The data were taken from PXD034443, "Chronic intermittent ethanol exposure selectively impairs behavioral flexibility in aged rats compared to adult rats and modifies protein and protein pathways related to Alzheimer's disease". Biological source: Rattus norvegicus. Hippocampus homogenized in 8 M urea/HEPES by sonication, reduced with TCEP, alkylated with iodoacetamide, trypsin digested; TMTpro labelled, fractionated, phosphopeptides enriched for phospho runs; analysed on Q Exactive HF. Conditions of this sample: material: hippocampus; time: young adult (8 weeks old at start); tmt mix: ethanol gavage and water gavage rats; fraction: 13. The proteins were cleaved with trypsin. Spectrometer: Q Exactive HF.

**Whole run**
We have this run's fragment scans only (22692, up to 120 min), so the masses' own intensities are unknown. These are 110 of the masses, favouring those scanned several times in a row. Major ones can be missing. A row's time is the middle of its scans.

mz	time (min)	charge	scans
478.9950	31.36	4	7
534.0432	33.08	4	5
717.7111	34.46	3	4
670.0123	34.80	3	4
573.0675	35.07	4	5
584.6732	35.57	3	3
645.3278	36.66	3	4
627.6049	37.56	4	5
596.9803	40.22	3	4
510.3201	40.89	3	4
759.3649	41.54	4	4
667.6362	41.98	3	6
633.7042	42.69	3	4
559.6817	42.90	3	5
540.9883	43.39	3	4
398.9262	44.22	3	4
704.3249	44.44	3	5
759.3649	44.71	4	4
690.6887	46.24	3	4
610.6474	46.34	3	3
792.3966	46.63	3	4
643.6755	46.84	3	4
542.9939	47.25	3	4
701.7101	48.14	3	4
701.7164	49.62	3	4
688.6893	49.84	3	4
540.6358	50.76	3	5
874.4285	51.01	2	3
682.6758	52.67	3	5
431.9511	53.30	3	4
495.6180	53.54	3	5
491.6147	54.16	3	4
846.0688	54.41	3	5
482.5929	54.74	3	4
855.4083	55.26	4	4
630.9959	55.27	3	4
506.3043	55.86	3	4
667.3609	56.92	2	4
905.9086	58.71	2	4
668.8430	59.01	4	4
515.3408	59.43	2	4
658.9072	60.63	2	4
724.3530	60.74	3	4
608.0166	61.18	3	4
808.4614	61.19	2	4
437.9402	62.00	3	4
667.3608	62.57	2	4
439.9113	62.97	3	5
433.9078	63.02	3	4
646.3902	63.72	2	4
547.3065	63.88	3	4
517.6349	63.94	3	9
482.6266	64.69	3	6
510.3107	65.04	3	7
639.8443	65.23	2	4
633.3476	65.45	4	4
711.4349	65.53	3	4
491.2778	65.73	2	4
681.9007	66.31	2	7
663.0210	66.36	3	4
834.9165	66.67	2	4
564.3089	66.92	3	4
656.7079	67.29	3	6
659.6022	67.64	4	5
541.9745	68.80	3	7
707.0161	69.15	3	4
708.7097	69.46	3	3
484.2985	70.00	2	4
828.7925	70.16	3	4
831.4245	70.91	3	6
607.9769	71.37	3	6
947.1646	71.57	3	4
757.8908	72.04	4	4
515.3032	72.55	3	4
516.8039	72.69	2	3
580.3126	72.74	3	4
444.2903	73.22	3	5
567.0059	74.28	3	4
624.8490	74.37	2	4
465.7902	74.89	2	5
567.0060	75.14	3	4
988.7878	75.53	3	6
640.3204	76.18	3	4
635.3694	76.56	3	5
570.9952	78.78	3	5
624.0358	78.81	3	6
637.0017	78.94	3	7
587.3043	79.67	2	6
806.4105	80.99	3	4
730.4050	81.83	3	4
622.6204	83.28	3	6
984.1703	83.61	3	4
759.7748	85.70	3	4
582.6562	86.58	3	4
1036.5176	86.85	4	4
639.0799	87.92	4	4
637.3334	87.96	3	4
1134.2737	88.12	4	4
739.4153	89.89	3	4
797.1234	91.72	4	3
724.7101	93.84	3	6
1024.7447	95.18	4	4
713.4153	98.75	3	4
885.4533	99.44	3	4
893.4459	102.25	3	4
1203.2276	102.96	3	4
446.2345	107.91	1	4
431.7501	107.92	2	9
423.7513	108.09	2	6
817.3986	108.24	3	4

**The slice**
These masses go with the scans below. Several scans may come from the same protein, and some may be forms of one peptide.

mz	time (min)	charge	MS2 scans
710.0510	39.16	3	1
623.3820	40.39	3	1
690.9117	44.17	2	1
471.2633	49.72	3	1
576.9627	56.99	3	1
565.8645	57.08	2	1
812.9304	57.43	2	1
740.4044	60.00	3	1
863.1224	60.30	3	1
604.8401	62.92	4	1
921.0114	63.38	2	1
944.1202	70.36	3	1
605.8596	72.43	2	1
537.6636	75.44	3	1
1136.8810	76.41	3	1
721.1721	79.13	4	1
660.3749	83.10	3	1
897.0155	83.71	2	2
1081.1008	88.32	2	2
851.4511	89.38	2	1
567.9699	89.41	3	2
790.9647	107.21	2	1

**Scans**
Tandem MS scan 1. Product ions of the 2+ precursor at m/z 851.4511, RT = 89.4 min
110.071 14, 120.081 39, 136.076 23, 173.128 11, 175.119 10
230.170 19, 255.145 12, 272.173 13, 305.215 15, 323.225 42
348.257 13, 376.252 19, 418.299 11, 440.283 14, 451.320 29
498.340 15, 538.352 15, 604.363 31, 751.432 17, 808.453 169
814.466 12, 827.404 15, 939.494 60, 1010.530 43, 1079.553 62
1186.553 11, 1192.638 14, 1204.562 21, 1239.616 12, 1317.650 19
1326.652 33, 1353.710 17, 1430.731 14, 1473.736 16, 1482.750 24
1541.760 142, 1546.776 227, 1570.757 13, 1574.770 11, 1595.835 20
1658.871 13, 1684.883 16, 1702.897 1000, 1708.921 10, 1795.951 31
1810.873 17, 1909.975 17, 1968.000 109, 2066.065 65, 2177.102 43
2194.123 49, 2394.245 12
Assignment: [TMTpro]-ASC[Carbamidomethyl]GFFTELLPR (confidence 0.90)
From: Importin-13 (Ipo13, Q9JM04)
Ions assigned:
- 120.081: imm(F)
- 175.119: y1
- 255.145: y2-NH3
- 272.173: y2
- 305.215: whole tag
- 348.257: a1
- 376.252: b1
- 498.340: y4
- 827.404: b5
- 1186.553: b8-H2O
- 1204.562: b8
- 1239.616: y10
- 1317.650: b9
- 1326.652: y11
- 1430.731: b10

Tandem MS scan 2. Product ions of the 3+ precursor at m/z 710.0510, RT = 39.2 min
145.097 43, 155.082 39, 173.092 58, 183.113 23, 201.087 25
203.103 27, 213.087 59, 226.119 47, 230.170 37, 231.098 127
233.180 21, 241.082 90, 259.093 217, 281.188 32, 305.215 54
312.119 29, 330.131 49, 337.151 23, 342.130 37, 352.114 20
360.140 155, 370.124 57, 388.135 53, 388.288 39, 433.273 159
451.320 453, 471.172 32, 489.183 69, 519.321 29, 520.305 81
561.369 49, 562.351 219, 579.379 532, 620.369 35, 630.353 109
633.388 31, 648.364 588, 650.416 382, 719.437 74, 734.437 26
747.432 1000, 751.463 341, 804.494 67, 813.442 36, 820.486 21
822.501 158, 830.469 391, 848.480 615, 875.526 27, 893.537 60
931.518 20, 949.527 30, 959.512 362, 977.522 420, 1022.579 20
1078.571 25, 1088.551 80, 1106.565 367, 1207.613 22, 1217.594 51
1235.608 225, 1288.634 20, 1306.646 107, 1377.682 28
Assignment: [TMTpro]-QSQVTEEEAATAQK[TMTpro] (confidence 0.99)
From: A-kinase anchor protein 12 (Akap12, Q5QD51)
Ions assigned:
- 145.097: AT-CO internal
- 155.082: AT-H2O internal
- 173.092: AT internal
- 201.087: EA internal
- 203.103: TE-CO internal
- 213.087: TE-H2O internal
- 231.098: TE internal
- 241.082: EE-H2O internal
- 259.093: EE internal
- 305.215: whole tag
- 312.119: EEA-H2O internal
- 330.131: EEA internal
- 342.130: TEE-H2O internal
- 360.140: TEE internal
- 370.124: EEE-H2O internal
- 388.135: EEE internal
- 433.273: b1
- 451.320: y1
- 489.183: TEEE internal
- 520.305: b2
- 561.369: y2-H2O
- 562.351: y2-NH3
- 579.379: y2
- 620.369: a3
- 630.353: b3-H2O
- 633.388: y3-NH3
- 648.364: b3
- 650.416: y3
- 719.437: a4
- 734.437: y4-NH3
- 747.432: b4
- 751.463: y4
- 804.494: y5-H2O
- 820.486: a5
- 822.501: y5
- 830.469: b5-H2O
- 848.480: b5
- 875.526: y6-H2O
- 893.537: y6
- 949.527: a6
- 959.512: b6-H2O
- 977.522: b6
- 1022.579: y7
- 1078.571: a7
- 1088.551: b7-H2O
- 1106.565: b7
- 1207.613: a8
- 1217.594: b8-H2O
- 1235.608: b8
- 1288.634: b9-H2O
- 1306.646: b9
- 1377.682: b10

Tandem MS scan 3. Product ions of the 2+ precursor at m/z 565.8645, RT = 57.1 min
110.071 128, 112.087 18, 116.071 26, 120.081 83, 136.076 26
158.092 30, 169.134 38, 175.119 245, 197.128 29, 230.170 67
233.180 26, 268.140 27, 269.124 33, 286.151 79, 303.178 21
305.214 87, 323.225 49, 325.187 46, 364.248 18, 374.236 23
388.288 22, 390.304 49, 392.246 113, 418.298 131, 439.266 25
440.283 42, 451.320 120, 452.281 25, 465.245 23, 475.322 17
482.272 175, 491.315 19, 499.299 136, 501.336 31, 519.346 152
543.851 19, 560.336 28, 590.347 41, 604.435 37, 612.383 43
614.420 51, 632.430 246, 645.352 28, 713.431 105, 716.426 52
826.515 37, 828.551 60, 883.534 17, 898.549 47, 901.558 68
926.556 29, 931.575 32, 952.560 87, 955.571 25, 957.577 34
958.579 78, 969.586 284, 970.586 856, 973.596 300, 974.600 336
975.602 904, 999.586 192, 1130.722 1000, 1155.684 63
Assignment: [TMTpro]-LTIPVQR (confidence 0.60); alternatively [TMTpro]-LTLPVQR (confidence 0.35)
From: HECT-type E3 ubiquitin transferase (Hecw2, D4ADD3)
Ions assigned (top candidate):
- 112.087: imm(R-NH3)
- 158.092: y1-NH3
- 175.119: y1
- 286.151: y2-NH3
- 303.178: y2
- 305.214: whole tag
- 325.187: PVQ internal
- 390.304: a1
- 418.298: b1
- 482.272: y4-NH3
- 499.299: y4
- 501.336: b2-H2O
- 519.346: b2
- 604.435: a3
- 612.383: y5
- 614.420: b3-H2O
- 632.430: b3
- 713.431: y6
- 828.551: b5
- 1130.722: parent

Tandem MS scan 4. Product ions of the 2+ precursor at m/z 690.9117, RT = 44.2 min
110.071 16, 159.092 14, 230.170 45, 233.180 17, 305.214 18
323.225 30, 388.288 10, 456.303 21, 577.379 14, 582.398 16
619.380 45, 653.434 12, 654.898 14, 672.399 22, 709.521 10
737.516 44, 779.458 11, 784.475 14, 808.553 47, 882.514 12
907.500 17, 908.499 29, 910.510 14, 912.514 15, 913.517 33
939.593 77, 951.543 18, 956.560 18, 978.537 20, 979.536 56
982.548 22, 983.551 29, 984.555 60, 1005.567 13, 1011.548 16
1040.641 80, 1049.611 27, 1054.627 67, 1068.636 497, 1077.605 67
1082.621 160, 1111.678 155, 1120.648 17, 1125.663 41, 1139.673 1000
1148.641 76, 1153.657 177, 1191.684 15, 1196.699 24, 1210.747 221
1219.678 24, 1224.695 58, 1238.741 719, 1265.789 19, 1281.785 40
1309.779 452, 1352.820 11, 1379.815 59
Assignment: unassigned

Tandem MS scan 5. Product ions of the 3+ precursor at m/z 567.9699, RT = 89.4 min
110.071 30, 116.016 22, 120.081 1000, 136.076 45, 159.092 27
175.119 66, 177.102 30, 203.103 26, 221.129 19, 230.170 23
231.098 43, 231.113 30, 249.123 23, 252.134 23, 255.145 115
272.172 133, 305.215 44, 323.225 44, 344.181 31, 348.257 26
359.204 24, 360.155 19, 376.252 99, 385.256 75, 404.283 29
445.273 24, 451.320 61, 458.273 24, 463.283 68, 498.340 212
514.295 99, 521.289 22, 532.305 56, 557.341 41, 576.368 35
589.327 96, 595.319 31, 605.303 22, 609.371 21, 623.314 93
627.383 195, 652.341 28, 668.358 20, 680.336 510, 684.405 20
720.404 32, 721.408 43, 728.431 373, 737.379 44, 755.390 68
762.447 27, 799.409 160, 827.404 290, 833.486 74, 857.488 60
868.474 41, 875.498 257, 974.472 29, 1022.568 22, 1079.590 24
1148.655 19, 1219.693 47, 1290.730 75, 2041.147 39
The same neutral mass as scan 1, in a different charge state and at about the same time. The peaks in common include scan 1's b1, b5, y1, y2 and y4.
Assignment: [TMTpro]-ASC[Carbamidomethyl]GFFTELLPR (confidence 0.99)
From: Importin-13 (Ipo13, Q9JM04)
Ions assigned:
- 120.081: imm(F)
- 175.119: y1
- 203.103: TE-CO internal
- 221.129: FT-CO internal
- 231.098: TE internal
- 231.113: FT-H2O internal
- 249.123: FT internal
- 255.145: y2-NH3
- 272.172: y2
- 305.215: whole tag
- 344.181: TEL internal
- 348.257: a1
- 376.252: b1
- 385.256: y3
- 445.273: b2-H2O
- 463.283: b2
- 498.340: y4
- 595.319: a3
- 605.303: b3-H2O
- 609.371: y5-H2O
- 623.314: b3
- 627.383: y5
- 652.341: a4
- 680.336: b4
- 728.431: y6
- 799.409: a5
- 827.404: b5
- 857.488: y7-H2O
- 875.498: y7
- 974.472: b6
- 1022.568: y8
- 1079.590: y9

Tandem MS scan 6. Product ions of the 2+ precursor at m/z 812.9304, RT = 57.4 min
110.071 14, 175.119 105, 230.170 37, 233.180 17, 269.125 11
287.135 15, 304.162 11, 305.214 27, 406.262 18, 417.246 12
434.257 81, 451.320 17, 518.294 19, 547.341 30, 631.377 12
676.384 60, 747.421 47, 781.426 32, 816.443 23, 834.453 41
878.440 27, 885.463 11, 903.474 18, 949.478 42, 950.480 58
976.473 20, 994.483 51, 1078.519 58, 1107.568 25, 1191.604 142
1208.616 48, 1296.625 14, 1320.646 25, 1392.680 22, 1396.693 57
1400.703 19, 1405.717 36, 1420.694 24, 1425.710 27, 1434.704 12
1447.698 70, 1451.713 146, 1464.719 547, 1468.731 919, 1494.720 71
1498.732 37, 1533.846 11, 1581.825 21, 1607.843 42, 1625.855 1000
Assignment: [TMTpro]-EIEASC[Carbamidomethyl]ITIER (confidence 0.99)
From: Ephrin type-A receptor 5 (Epha5, P54757)
Ions assigned:
- 175.119: y1
- 287.135: y2-NH3
- 304.162: y2
- 305.214: whole tag
- 406.262: a1
- 417.246: y3
- 434.257: b1
- 518.294: y4
- 547.341: b2
- 631.377: y5
- 676.384: b3
- 747.421: b4
- 816.443: b5-H2O
- 834.453: b5
- 878.440: y7
- 949.478: y8
- 976.473: b6-H2O
- 994.483: b6
- 1078.519: y9
- 1107.568: b7
- 1191.604: y10
- 1208.616: b8

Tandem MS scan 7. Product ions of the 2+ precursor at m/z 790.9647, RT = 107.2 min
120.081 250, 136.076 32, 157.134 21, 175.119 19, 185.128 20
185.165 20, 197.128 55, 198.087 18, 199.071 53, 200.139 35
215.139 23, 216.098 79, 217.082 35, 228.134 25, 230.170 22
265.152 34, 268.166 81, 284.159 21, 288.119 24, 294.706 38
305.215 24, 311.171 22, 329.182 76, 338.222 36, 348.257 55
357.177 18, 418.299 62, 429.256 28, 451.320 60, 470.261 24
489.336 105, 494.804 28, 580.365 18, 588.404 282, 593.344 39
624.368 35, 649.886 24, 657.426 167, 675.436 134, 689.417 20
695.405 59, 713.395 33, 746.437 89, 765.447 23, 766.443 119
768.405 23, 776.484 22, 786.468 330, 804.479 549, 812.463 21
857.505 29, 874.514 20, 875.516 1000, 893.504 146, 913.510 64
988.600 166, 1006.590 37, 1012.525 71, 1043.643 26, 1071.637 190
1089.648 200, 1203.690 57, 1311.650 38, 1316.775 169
Assignment: [TMTpro]-LAVSEALTNLVF (confidence 0.99)
From: Phosphoribosylformylglycinamidine synthase (Pfas, D4AB17)
Ions assigned:
- 120.081: imm(F)
- 157.134: AL-CO internal
- 185.128: AL internal
- 197.128: LT-H2O internal
- 198.087: TN-H2O internal
- 199.071: SE-H2O internal
- 200.139: NL-CO internal
- 215.139: LT internal
- 216.098: TN internal
- 217.082: SE internal
- 228.134: NL internal
- 265.152: y2
- 288.119: SEA internal
- 305.215: whole tag
- 311.171: LTN-H2O internal
- 329.182: LTN internal
- 418.299: b1
- 489.336: b2
- 588.404: b3
- 657.426: b4-H2O
- 675.436: b4
- 776.484: a5
- 786.468: b5-H2O
- 804.479: b5
- 857.505: b6-H2O
- 875.516: b6
- 988.600: b7
- 1071.637: b8-H2O
- 1089.648: b8
- 1203.690: b9
- 1316.775: b10

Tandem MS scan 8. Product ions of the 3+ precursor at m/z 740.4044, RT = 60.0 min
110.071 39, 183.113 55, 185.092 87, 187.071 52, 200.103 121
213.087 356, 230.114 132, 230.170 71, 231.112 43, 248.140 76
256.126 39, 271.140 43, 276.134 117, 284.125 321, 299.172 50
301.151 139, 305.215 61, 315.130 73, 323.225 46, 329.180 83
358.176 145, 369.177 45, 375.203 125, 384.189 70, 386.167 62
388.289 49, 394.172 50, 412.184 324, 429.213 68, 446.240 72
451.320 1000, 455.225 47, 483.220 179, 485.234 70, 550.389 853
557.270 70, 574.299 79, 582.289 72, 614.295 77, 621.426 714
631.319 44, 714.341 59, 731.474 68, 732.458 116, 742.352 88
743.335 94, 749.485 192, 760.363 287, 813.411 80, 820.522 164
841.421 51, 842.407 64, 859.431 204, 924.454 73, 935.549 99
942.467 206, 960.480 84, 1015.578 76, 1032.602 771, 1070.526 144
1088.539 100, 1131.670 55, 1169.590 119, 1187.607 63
Assignment: QFVAQGEVTQVPDAQAVK[TMTpro] (confidence 0.99)
From: Leucine-rich repeat LGI family, member 3 (Lgi3, D3ZN61)
Ions assigned:
- 185.092: PD-CO internal
- 187.071: GE internal
- 200.103: AQ internal
- 213.087: PD internal
- 230.114: TQ internal
- 248.140: a2
- 271.140: AQA internal
- 276.134: b2
- 284.125: PDA internal
- 299.172: VAQ internal
- 305.215: whole tag
- 315.130: QGE internal
- 329.180: VTQ internal
- 358.176: b3-NH3
- 375.203: b3
- 386.167: AQGE internal
- 412.184: PDAQ internal
- 429.213: b4-NH3
- 446.240: b4
- 451.320: y1
- 483.220: PDAQA internal
- 550.389: y2
- 557.270: b5-NH3
- 574.299: b5
- 582.289: PDAQAV internal
- 614.295: b6-NH3
- 621.426: y3
- 631.319: b6
- 731.474: y4-H2O
- 732.458: y4-NH3
- 742.352: b7-H2O
- 743.335: b7-NH3
- 749.485: y4
- 760.363: b7
- 820.522: y5
- 841.421: b8-H2O
- 842.407: b8-NH3
- 859.431: b8
- 935.549: y6
- 942.467: b9-H2O
- 960.480: b9
- 1015.578: y7-NH3
- 1032.602: y7
- 1070.526: b10-H2O
- 1088.539: b10
- 1131.670: y8
- 1169.590: b11-H2O
- 1187.607: b11

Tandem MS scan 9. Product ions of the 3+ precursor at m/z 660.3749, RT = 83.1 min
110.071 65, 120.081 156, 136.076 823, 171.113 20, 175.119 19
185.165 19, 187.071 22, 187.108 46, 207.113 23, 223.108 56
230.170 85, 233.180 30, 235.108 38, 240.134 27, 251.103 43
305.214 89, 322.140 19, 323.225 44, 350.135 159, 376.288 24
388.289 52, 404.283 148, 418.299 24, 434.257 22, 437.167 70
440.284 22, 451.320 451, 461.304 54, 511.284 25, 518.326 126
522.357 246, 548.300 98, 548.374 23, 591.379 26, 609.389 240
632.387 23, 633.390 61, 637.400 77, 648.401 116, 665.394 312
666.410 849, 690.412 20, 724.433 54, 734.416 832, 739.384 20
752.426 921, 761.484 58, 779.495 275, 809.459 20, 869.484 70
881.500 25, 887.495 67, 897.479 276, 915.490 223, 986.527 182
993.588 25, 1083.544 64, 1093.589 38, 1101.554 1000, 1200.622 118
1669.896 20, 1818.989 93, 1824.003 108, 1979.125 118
Assignment: [TMTpro]-VGGFSYADVLGSAK[TMTpro] (confidence 0.99)
From: Phosphoribosylformylglycinamidine synthase (Pfas, D4AB17)
Ions assigned:
- 120.081: imm(F)
- 136.076: imm(Y)
- 171.113: LG internal
- 187.071: AD internal
- 207.113: FS-CO internal
- 223.108: SY-CO internal
- 235.108: FS internal
- 251.103: SY internal
- 305.214: whole tag
- 322.140: SYA internal
- 350.135: YAD internal
- 376.288: a1
- 404.283: b1
- 437.167: SYAD internal
- 451.320: y1
- 461.304: b2
- 518.326: b3
- 522.357: y2
- 591.379: y3-H2O
- 609.389: y3
- 637.400: a4
- 648.401: y4-H2O
- 665.394: b4
- 666.410: y4
- 724.433: a5
- 734.416: b5-H2O
- 752.426: b5
- 761.484: y5-H2O
- 779.495: y5
- 887.495: a6
- 897.479: b6-H2O
- 915.490: b6
- 986.527: b7
- 993.588: y7
- 1083.544: b8-H2O
- 1101.554: b8
- 1200.622: b9

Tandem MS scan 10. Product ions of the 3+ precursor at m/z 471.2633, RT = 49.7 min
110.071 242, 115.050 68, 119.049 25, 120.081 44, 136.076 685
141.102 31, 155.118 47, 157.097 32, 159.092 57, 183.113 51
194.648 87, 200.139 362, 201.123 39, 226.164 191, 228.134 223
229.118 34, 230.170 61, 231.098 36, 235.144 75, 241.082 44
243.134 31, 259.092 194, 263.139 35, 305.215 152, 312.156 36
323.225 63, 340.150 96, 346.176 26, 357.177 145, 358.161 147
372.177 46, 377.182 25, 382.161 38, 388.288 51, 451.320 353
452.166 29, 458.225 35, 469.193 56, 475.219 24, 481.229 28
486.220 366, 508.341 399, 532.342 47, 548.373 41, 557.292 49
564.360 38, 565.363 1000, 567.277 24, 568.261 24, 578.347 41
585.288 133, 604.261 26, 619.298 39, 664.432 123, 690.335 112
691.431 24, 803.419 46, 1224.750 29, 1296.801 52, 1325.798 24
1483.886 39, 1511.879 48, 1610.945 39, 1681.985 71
Assignment: NIEEVYVGGK[TMTpro] (confidence 0.99)
From: Guanine deaminase (Gda, Q9WTT6)
Ions assigned:
- 115.050: GG internal
- 136.076: imm(Y)
- 157.097: VG internal
- 200.139: a2
- 201.123: EV-CO internal
- 226.164: y1^2
- 228.134: b2
- 229.118: EV internal
- 231.098: EE-CO internal
- 235.144: VY-CO internal
- 241.082: EE-H2O internal
- 243.134: IE internal
- 259.092: EE internal
- 263.139: VY internal
- 305.215: whole tag
- 340.150: b3-NH3
- 357.177: b3
- 358.161: EEV internal
- 372.177: IEE internal
- 377.182: YVGG internal
- 451.320: y1
- 458.225: a4
- 469.193: b4-NH3
- 486.220: b4
- 508.341: y2
- 557.292: a5
- 565.363: y3
- 567.277: b5-H2O
- 568.261: b5-NH3
- 585.288: b5
- 664.432: y4

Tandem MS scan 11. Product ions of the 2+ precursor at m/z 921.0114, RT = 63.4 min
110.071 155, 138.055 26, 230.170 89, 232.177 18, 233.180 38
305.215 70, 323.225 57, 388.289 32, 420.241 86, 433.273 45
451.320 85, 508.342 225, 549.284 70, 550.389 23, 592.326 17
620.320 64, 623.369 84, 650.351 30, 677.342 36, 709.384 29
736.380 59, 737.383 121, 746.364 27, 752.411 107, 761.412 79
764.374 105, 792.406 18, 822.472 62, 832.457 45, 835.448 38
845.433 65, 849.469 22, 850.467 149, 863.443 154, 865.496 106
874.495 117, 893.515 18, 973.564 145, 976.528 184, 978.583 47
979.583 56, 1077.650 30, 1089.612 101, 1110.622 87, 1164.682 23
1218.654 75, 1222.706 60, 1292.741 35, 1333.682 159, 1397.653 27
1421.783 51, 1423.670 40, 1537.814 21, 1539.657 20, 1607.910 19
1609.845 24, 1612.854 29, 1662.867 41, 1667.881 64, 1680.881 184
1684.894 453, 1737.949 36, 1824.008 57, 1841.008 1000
Assignment: [TMTpro]-DEAGSVLLEDGK[TMTpro] (confidence 0.99)
From: Semaphorin 4B (Sema4b, A0A8I6AWC2)
Ions assigned:
- 305.215: whole tag
- 420.241: b1
- 451.320: y1
- 508.342: y2
- 549.284: b2
- 592.326: a3
- 620.320: b3
- 623.369: y3
- 677.342: b4
- 736.380: a5
- 746.364: b5-H2O
- 752.411: y4
- 764.374: b5
- 835.448: a6
- 845.433: b6-H2O
- 863.443: b6
- 865.496: y5
- 976.528: b7
- 978.583: y6
- 979.583: y6 M+1
- 1077.650: y7
- 1089.612: b8
- 1164.682: y8
- 1218.654: b9
- 1292.741: y10
- 1333.682: b10
- 1421.783: y11
- 1841.008: parent

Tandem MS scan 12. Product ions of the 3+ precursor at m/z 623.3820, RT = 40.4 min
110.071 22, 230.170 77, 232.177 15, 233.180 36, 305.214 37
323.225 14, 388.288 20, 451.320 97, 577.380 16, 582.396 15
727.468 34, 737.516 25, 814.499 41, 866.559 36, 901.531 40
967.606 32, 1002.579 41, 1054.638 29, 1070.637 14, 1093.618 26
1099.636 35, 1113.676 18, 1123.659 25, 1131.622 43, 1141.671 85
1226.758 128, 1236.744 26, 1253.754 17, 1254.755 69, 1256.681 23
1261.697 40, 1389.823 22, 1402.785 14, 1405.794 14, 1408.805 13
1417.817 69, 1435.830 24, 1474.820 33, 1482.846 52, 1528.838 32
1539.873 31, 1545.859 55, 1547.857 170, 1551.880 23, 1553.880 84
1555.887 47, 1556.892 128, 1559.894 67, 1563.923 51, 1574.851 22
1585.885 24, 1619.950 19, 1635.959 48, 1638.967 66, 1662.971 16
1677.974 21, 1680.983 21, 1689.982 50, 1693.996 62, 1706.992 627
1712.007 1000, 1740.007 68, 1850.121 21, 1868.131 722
Assignment: [TMTpro]-K[TMTpro]ETSSLYK[TMTpro] (confidence 0.90)
From: Glioblastoma amplified sequence (Nipsnap2, Q5RK08)
Ions assigned:
- 305.214: whole tag
- 451.320: y1
- 727.468: y3
- 737.516: b1
- 814.499: y4
- 866.559: b2
- 901.531: y5
- 967.606: b3
- 1002.579: y6
- 1054.638: b4
- 1113.676: a5
- 1123.659: b5-H2O
- 1131.622: y7
- 1141.671: b5
- 1226.758: a6
- 1236.744: b6-H2O
- 1254.755: b6
- 1389.823: a7
- 1417.817: b7
- 1868.131: parent

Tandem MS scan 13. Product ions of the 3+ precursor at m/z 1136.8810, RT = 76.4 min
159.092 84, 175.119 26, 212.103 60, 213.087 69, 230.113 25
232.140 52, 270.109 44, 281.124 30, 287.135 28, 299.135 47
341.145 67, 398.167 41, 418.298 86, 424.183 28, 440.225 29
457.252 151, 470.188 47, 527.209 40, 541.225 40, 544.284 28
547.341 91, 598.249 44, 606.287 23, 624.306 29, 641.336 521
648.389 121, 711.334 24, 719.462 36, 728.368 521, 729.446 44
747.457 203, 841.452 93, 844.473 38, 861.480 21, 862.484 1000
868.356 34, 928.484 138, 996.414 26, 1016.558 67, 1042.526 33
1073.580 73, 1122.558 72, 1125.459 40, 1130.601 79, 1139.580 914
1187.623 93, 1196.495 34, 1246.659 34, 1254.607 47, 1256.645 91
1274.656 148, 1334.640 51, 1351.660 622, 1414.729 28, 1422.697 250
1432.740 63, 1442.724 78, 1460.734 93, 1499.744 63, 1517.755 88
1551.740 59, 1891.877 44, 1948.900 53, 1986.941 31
Assignment: [TMTpro]-LETVDPGGGGSWGPDQEAPDPNSLSPSPQGR (confidence 0.99)
From: Phosphatidylinositol 4,5-bisphosphate 5-phosphatase A (Inpp5j, Q9JMC1)
Ions assigned:
- 159.092: imm(W)
- 175.119: y1
- 212.103: PN internal
- 213.087: DP internal
- 232.140: y2
- 270.109: DPG internal
- 281.124: PNS-H2O internal
- 299.135: PNS internal
- 341.145: PDQ internal
- 398.167: GPDQ internal
- 418.298: b1
- 424.183: PDPN internal
- 440.225: y4-NH3
- 457.252: y4
- 470.188: PDQE internal
- 541.225: PDQEA internal
- 544.284: y5
- 547.341: b2
- 624.306: y6-NH3
- 641.336: y6
- 648.389: b3
- 719.462: a4
- 728.368: y7
- 729.446: b4-H2O
- 747.457: b4
- 841.452: y8
- 844.473: b5-H2O
- 862.484: b5
- 928.484: y9
- 1016.558: b7
- 1042.526: y10
- 1073.580: b8
- 1122.558: y11-NH3
- 1130.601: b9
- 1139.580: y11
- 1187.623: b10
- 1246.659: a11
- 1254.607: y12
- 1256.645: b11-H2O
- 1274.656: b11
- 1334.640: y13-NH3
- 1351.660: y13
- 1422.697: y14
- 1432.740: a12
- 1442.724: b12-H2O
- 1460.734: b12
- 1499.744: b13-H2O
- 1517.755: b13
- 1551.740: y15
- 1891.877: y18
- 1948.900: y19
- 1986.941: b17

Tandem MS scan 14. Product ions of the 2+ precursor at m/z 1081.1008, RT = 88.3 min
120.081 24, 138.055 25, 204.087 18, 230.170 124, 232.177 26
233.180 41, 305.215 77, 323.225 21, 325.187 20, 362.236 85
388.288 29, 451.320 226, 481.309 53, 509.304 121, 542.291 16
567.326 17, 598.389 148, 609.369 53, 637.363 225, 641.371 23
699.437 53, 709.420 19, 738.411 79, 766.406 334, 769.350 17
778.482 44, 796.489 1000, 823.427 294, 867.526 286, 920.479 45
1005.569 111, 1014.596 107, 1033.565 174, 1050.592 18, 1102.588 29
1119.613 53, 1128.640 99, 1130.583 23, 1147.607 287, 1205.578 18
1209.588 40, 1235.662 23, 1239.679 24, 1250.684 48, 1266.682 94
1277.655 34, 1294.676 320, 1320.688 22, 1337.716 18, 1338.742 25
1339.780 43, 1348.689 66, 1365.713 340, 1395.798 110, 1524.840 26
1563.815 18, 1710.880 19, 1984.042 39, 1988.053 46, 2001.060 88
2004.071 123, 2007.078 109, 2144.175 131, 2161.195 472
Assignment: [TMTpro]-GFQEGPLNFAPTFK[TMTpro] (confidence 0.99)
From: Phosphatidylinositol 4,5-bisphosphate 5-phosphatase A (Inpp5j, Q9JMC1)
Ions assigned:
- 120.081: imm(F)
- 305.215: whole tag
- 325.187: PLN internal
- 362.236: b1
- 451.320: y1
- 481.309: a2
- 509.304: b2
- 598.389: y2
- 609.369: a3
- 637.363: b3
- 699.437: y3
- 738.411: a4
- 766.406: b4
- 778.482: y4-H2O
- 796.489: y4
- 823.427: b5
- 867.526: y5
- 920.479: b6
- 1005.569: a7
- 1014.596: y6
- 1033.565: b7
- 1119.613: a8
- 1128.640: y7
- 1130.583: b8-NH3
- 1147.607: b8
- 1266.682: a9
- 1277.655: b9-NH3
- 1294.676: b9
- 1337.716: a10
- 1348.689: b10-NH3
- 1365.713: b10
- 1395.798: y10
- 1524.840: y11
- 1563.815: b12
- 1710.880: b13
- 2161.195: parent

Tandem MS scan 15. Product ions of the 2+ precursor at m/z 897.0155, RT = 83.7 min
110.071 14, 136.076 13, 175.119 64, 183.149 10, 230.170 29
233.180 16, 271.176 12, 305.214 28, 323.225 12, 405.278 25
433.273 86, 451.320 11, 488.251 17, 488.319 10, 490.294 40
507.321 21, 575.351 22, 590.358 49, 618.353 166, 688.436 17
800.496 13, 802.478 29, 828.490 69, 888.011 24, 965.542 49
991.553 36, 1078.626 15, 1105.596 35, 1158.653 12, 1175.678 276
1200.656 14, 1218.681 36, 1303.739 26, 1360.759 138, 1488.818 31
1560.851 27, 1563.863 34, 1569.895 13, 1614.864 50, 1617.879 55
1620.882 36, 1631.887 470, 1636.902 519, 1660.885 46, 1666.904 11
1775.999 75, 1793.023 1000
Assignment: [TMTpro]-QGQPIYNISSLLR (confidence 0.99)
From: Syntaphilin (Snph, B5DF41)
Ions assigned:
- 136.076: imm(Y)
- 175.119: y1
- 271.176: y2-NH3
- 305.214: whole tag
- 405.278: a1
- 433.273: b1
- 488.251: PIYN internal
- 488.319: y4
- 490.294: b2
- 575.351: y5
- 590.358: a3
- 618.353: b3
- 688.436: y6
- 800.496: a5
- 802.478: y7
- 828.490: b5
- 888.011: parent-H2O^2
- 965.542: y8
- 991.553: b6
- 1078.626: y9
- 1105.596: b7
- 1158.653: y10-NH3
- 1175.678: y10
- 1218.681: b8
- 1303.739: y11
- 1360.759: y12
- 1793.023: parent

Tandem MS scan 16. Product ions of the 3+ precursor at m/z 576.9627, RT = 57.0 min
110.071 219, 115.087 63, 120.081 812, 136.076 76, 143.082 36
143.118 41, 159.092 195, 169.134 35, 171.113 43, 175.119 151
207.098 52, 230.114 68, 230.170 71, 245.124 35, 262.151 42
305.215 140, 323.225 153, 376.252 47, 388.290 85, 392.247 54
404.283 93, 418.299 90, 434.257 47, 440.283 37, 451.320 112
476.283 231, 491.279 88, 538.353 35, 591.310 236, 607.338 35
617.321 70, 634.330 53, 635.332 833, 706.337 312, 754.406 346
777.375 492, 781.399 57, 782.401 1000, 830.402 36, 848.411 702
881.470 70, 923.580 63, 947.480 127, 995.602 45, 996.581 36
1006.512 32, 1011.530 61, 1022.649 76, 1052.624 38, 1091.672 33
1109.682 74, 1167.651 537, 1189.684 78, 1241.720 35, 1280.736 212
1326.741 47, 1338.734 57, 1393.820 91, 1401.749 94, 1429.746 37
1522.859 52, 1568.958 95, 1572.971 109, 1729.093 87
Assignment: [TMTpro]-ADSGFVAADDTLSR (confidence 0.99)
From: Syntaphilin (Snph, B5DF41)
Ions assigned:
- 115.087: AA-CO internal
- 120.081: imm(F)
- 143.082: AA internal
- 143.118: VA-CO internal
- 171.113: VA internal
- 175.119: y1
- 245.124: y2-NH3
- 262.151: y2
- 305.215: whole tag
- 376.252: b1
- 476.283: y4
- 491.279: b2
- 591.310: y5
- 607.338: a4
- 617.321: b4-H2O
- 635.332: b4
- 706.337: y6
- 754.406: a5
- 777.375: y7
- 782.401: b5
- 830.402: y8-H2O
- 848.411: y8
- 881.470: b6
- 947.480: y9

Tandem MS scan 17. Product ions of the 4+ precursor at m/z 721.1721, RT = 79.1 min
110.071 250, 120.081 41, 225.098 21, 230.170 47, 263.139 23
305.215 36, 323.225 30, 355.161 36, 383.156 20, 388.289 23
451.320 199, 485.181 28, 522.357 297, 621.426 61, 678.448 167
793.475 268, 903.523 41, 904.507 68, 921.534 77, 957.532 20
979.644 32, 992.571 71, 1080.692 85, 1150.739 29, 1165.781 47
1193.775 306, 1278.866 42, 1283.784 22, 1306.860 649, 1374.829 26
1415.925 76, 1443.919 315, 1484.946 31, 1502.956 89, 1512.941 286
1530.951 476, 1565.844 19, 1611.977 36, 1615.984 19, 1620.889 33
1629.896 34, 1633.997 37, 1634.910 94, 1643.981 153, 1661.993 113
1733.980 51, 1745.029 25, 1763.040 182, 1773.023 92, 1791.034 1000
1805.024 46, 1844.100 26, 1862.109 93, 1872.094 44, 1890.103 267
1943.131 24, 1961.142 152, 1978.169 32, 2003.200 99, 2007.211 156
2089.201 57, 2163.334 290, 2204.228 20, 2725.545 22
Assignment: [TMTpro]-K[TMTpro]LETLLHSMEVAQN[Deamidated]GVAK[TMTpro] (confidence 0.99)
From: Syntaphilin (Snph, B5DF41)
Ions assigned:
- 110.071: imm(H)
- 225.098: HS internal
- 305.215: whole tag
- 451.320: y1
- 485.181: HSME internal
- 522.357: y2
- 621.426: y3
- 678.448: y4
- 793.475: y5
- 904.507: y6-NH3
- 921.534: y6
- 979.644: b3
- 992.571: y7
- 1080.692: b4
- 1165.781: a5
- 1193.775: b5
- 1278.866: a6
- 1306.860: b6
- 1415.925: a7
- 1443.919: b7
- 1502.956: a8
- 1512.941: b8-H2O
- 1530.951: b8
- 1633.997: a9
- 1643.981: b9-H2O
- 1661.993: b9
- 1763.040: a10
- 1773.023: b10-H2O
- 1791.034: b10
- 1862.109: a11
- 1872.094: b11-H2O
- 1890.103: b11
- 1943.131: b12-H2O
- 1961.142: b12
- 2089.201: b13
- 2204.228: b14

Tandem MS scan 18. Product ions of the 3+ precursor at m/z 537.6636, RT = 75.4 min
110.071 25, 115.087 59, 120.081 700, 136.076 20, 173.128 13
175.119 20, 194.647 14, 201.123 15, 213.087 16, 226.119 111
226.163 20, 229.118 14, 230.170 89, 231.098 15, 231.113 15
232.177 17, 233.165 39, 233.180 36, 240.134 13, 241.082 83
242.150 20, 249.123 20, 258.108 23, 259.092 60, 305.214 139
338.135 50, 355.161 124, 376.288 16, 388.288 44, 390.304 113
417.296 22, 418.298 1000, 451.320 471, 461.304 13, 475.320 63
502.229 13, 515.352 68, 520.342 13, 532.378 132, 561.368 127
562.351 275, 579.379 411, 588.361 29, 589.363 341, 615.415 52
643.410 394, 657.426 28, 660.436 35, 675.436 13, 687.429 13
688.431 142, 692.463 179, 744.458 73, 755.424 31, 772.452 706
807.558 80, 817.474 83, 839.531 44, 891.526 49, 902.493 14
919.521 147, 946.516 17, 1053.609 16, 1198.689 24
Assignment: [TMTpro]-LPQEFLQK[TMTpro] (confidence 0.99)
From: Cyclin-dependent kinase 18 (Cdk18, O35832)
Ions assigned:
- 120.081: imm(F)
- 226.119: PQ internal
- 226.163: y1^2
- 242.150: LQ internal
- 258.108: QE internal
- 305.214: whole tag
- 355.161: PQE internal
- 390.304: a1
- 418.298: b1
- 451.320: y1
- 502.229: PQEF internal
- 515.352: b2
- 561.368: y2-H2O
- 562.351: y2-NH3
- 579.379: y2
- 615.415: a3
- 643.410: b3
- 675.436: y3-NH3
- 692.463: y3
- 744.458: a4
- 755.424: b4-NH3
- 772.452: b4
- 839.531: y4
- 891.526: a5
- 902.493: b5-NH3
- 919.521: b5

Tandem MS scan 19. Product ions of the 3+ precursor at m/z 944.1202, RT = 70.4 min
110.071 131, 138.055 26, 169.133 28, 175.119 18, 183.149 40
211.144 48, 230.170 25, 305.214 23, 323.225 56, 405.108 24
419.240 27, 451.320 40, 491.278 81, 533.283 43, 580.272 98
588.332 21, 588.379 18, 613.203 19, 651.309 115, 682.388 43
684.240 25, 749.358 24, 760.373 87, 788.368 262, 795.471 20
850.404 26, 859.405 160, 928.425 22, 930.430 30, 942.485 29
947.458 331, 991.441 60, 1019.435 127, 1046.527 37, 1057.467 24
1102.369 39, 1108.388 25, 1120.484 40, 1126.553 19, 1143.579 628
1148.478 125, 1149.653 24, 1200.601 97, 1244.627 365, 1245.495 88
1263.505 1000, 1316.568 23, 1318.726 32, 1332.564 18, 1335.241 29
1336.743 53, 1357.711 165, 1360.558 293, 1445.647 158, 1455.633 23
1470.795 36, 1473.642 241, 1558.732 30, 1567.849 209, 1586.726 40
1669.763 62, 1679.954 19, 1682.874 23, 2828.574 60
Assignment: [TMTpro]-C[Carbamidomethyl]DAHAC[Carbamidomethyl]EDPLITPVPTSENPFR (confidence 0.99)
From: Guanine nucleotide-binding protein subunit gamma (Gng3, A6HZV1)
Ions assigned:
- 110.071: imm(H)
- 175.119: y1
- 183.149: PL-CO internal
- 211.144: PL internal
- 305.214: whole tag
- 405.108: C[Carbamidomethyl]ED internal
- 419.240: y3
- 533.283: y4
- 580.272: b2
- 651.309: b3
- 749.358: y6
- 760.373: a4
- 788.368: b4
- 850.404: y7
- 859.405: b5
- 930.430: y8-NH3
- 947.458: y8
- 991.441: a6
- 1019.435: b6
- 1046.527: y9
- 1120.484: a7
- 1126.553: y10-NH3
- 1143.579: y10
- 1148.478: b7
- 1244.627: y11
- 1245.495: b8-H2O
- 1263.505: b8
- 1332.564: a9
- 1357.711: y12
- 1360.558: b9
- 1445.647: a10
- 1455.633: b10-H2O
- 1470.795: y13
- 1473.642: b10
- 1558.732: a11
- 1567.849: y14
- 1586.726: b11
- 1669.763: b12-H2O
- 1682.874: y15

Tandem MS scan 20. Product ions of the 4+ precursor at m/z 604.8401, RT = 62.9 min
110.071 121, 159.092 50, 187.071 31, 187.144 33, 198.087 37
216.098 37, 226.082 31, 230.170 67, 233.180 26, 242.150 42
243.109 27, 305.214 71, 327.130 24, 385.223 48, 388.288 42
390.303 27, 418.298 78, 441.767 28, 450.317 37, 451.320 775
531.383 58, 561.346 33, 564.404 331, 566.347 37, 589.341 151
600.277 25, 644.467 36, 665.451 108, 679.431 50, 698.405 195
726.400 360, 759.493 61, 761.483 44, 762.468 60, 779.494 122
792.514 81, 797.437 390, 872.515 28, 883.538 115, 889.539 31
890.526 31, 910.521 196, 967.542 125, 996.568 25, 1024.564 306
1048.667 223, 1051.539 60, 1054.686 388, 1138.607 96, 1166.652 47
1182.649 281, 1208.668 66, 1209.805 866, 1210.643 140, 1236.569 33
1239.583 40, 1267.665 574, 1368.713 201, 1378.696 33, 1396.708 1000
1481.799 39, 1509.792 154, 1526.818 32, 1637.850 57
Assignment: [TMTpro]-HFHALGGWGELQNTIK[TMTpro] (confidence 0.99)
From: Leukotriene A-4 hydrolase (Lta4h, P30349)
Ions assigned:
- 110.071: imm(H)
- 159.092: imm(W)
- 187.071: GE internal
- 198.087: NT-H2O internal
- 216.098: NT internal
- 242.150: LQ internal
- 243.109: QN internal
- 305.214: whole tag
- 451.320: y1
- 561.346: a2
- 564.404: y2
- 589.341: b2
- 665.451: y3
- 698.405: a3
- 726.400: b3
- 761.483: y4-H2O
- 762.468: y4-NH3
- 779.494: y4
- 797.437: b4
- 889.539: y5-H2O
- 890.526: y5-NH3
- 910.521: b5
- 967.542: b6
- 996.568: a7
- 1024.564: b7
- 1182.649: a8
- 1208.668: parent^2
- 1210.643: b8
- 1267.665: b9
- 1368.713: a10
- 1378.696: b10-H2O
- 1396.708: b10
- 1481.799: a11
- 1509.792: b11
- 1637.850: b12

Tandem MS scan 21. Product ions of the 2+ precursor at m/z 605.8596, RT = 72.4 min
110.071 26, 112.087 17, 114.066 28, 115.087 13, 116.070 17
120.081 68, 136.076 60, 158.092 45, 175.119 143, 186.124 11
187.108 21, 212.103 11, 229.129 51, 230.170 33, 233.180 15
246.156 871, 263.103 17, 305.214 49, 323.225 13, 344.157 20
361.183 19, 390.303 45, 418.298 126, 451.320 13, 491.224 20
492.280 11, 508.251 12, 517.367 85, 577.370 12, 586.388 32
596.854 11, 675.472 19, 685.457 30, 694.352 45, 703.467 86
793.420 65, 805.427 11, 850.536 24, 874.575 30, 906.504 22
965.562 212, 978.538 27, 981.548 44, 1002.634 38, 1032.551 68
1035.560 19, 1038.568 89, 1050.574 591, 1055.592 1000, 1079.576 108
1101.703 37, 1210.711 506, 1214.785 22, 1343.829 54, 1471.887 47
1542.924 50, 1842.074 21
Assignment: [TMTpro]-LVSVFDAR (confidence 0.99)
From: HECT-type E3 ubiquitin transferase (Hecw2, D4ADD3)
Ions assigned:
- 112.087: imm(R-NH3)
- 120.081: imm(F)
- 158.092: y1-NH3
- 175.119: y1
- 229.129: y2-NH3
- 246.156: y2
- 305.214: whole tag
- 344.157: y3-NH3
- 361.183: y3
- 390.303: a1
- 418.298: b1
- 491.224: y4-NH3
- 508.251: y4
- 517.367: b2
- 586.388: b3-H2O
- 596.854: parent-H2O^2
- 675.472: a4
- 685.457: b4-H2O
- 694.352: y6
- 703.467: b4
- 793.420: y7
- 850.536: b5
- 965.562: b6
- 1210.711: parent

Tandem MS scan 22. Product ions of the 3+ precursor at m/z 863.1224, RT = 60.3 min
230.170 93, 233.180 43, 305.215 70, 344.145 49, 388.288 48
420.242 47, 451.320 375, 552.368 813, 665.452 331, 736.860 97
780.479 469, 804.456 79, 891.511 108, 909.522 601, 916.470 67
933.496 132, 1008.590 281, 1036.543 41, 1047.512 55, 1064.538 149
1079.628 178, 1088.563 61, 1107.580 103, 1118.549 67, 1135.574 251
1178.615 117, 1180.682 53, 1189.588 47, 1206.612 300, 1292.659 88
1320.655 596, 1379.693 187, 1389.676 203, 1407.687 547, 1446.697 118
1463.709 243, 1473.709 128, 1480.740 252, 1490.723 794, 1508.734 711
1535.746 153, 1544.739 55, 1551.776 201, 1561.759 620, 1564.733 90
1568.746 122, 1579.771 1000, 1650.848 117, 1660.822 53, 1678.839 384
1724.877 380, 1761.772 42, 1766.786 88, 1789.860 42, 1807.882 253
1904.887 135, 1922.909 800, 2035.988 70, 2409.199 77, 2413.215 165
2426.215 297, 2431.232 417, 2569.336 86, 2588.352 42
Assignment: [TMTpro]-DRVEEMAANSTAVEDITK[TMTpro] (confidence 0.99)
From: A-kinase anchor protein 12 (Akap12, Q5QD51)
Ions assigned:
- 305.215: whole tag
- 344.145: VED internal
- 420.242: b1
- 451.320: y1
- 552.368: y2
- 665.452: y3
- 780.479: y4
- 804.456: b4
- 891.511: y5-H2O
- 909.522: y5
- 916.470: b5-NH3
- 933.496: b5
- 1008.590: y6
- 1036.543: a6
- 1047.512: b6-NH3
- 1064.538: b6
- 1079.628: y7
- 1107.580: a7
- 1118.549: b7-NH3
- 1135.574: b7
- 1178.615: a8
- 1180.682: y8
- 1189.588: b8-NH3
- 1206.612: b8
- 1292.659: a9
- 1320.655: b9
- 1379.693: a10
- 1389.676: b10-H2O
- 1407.687: b10
- 1480.740: a11
- 1490.723: b11-H2O
- 1508.734: b11
- 1551.776: a12
- 1561.759: b12-H2O
- 1579.771: b12
- 1650.848: a13
- 1660.822: b13-H2O
- 1678.839: b13
- 1789.860: b14-H2O
- 1807.882: b14
- 1904.887: b15-H2O
- 1922.909: b15
- 2035.988: b16

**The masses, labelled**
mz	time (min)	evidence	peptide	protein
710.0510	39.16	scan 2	[TMTpro]-QSQVTEEEAATAQK[TMTpro]	Akap12
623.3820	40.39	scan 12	[TMTpro]-K[TMTpro]ETSSLYK[TMTpro]	Nipsnap2
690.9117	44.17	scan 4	unknown	-
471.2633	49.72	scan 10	NIEEVYVGGK[TMTpro]	Gda
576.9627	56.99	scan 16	[TMTpro]-ADSGFVAADDTLSR	Snph
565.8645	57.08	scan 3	[TMTpro]-LTIPVQR (I or L uncertain)	Hecw2
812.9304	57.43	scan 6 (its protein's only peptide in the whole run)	[TMTpro]-EIEASC[Carbamidomethyl]ITIER	Epha5 (rests on one peptide)
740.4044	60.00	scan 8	QFVAQGEVTQVPDAQAVK[TMTpro]	Lgi3
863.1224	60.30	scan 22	[TMTpro]-DRVEEMAANSTAVEDITK[TMTpro]	Akap12
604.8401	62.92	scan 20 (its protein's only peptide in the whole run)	[TMTpro]-HFHALGGWGELQNTIK[TMTpro]	Lta4h (rests on one peptide)
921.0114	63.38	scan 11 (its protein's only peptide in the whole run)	[TMTpro]-DEAGSVLLEDGK[TMTpro]	Sema4b (rests on one peptide)
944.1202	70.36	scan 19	[TMTpro]-C[Carbamidomethyl]DAHAC[Carbamidomethyl]EDPLITPVPTSENPFR	Gng3
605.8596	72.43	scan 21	[TMTpro]-LVSVFDAR	Hecw2
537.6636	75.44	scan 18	[TMTpro]-LPQEFLQK[TMTpro]	Cdk18
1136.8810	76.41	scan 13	[TMTpro]-LETVDPGGGGSWGPDQEAPDPNSLSPSPQGR	Inpp5j
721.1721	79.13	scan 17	[TMTpro]-K[TMTpro]LETLLHSMEVAQN[Deamidated]GVAK[TMTpro]	Snph
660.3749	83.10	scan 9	[TMTpro]-VGGFSYADVLGSAK[TMTpro]	Pfas
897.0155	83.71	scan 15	[TMTpro]-QGQPIYNISSLLR	Snph
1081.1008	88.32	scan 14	[TMTpro]-GFQEGPLNFAPTFK[TMTpro]	Inpp5j
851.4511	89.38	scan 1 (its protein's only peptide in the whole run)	[TMTpro]-ASC[Carbamidomethyl]GFFTELLPR	Ipo13 (rests on one peptide)
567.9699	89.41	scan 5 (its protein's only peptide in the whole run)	[TMTpro]-ASC[Carbamidomethyl]GFFTELLPR	Ipo13 (rests on one peptide)
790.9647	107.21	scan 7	[TMTpro]-LAVSEALTNLVF	Pfas

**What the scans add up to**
- Scans 2 and 22: 2 peptides of A-kinase anchor protein 12 (Akap12, Q5QD51). These scans cover residues 101-118 and 1173-1186 of its 1687 residues.
- Scans 3 and 21: 2 peptides of HECT-type E3 ubiquitin transferase (Hecw2, D4ADD3). These scans cover residues 281-287 and 1443-1450 of its 1578 residues.
- Scans 7 and 9: 2 peptides of Phosphoribosylformylglycinamidine synthase (Pfas, D4AB17). These scans cover residues 741-752 and 1113-1126 of its 1337 residues.
- Scans 13 and 14: 2 peptides of Phosphatidylinositol 4,5-bisphosphate 5-phosphatase A (Inpp5j, Q9JMC1). These scans cover residues 641-654 and 961-991 of its 1001 residues.
- Scans 15, 16 and 17: 3 peptides of Syntaphilin (Snph, B5DF41). These scans cover residues 176-193, 241-254 and 462-474 of its 504 residues.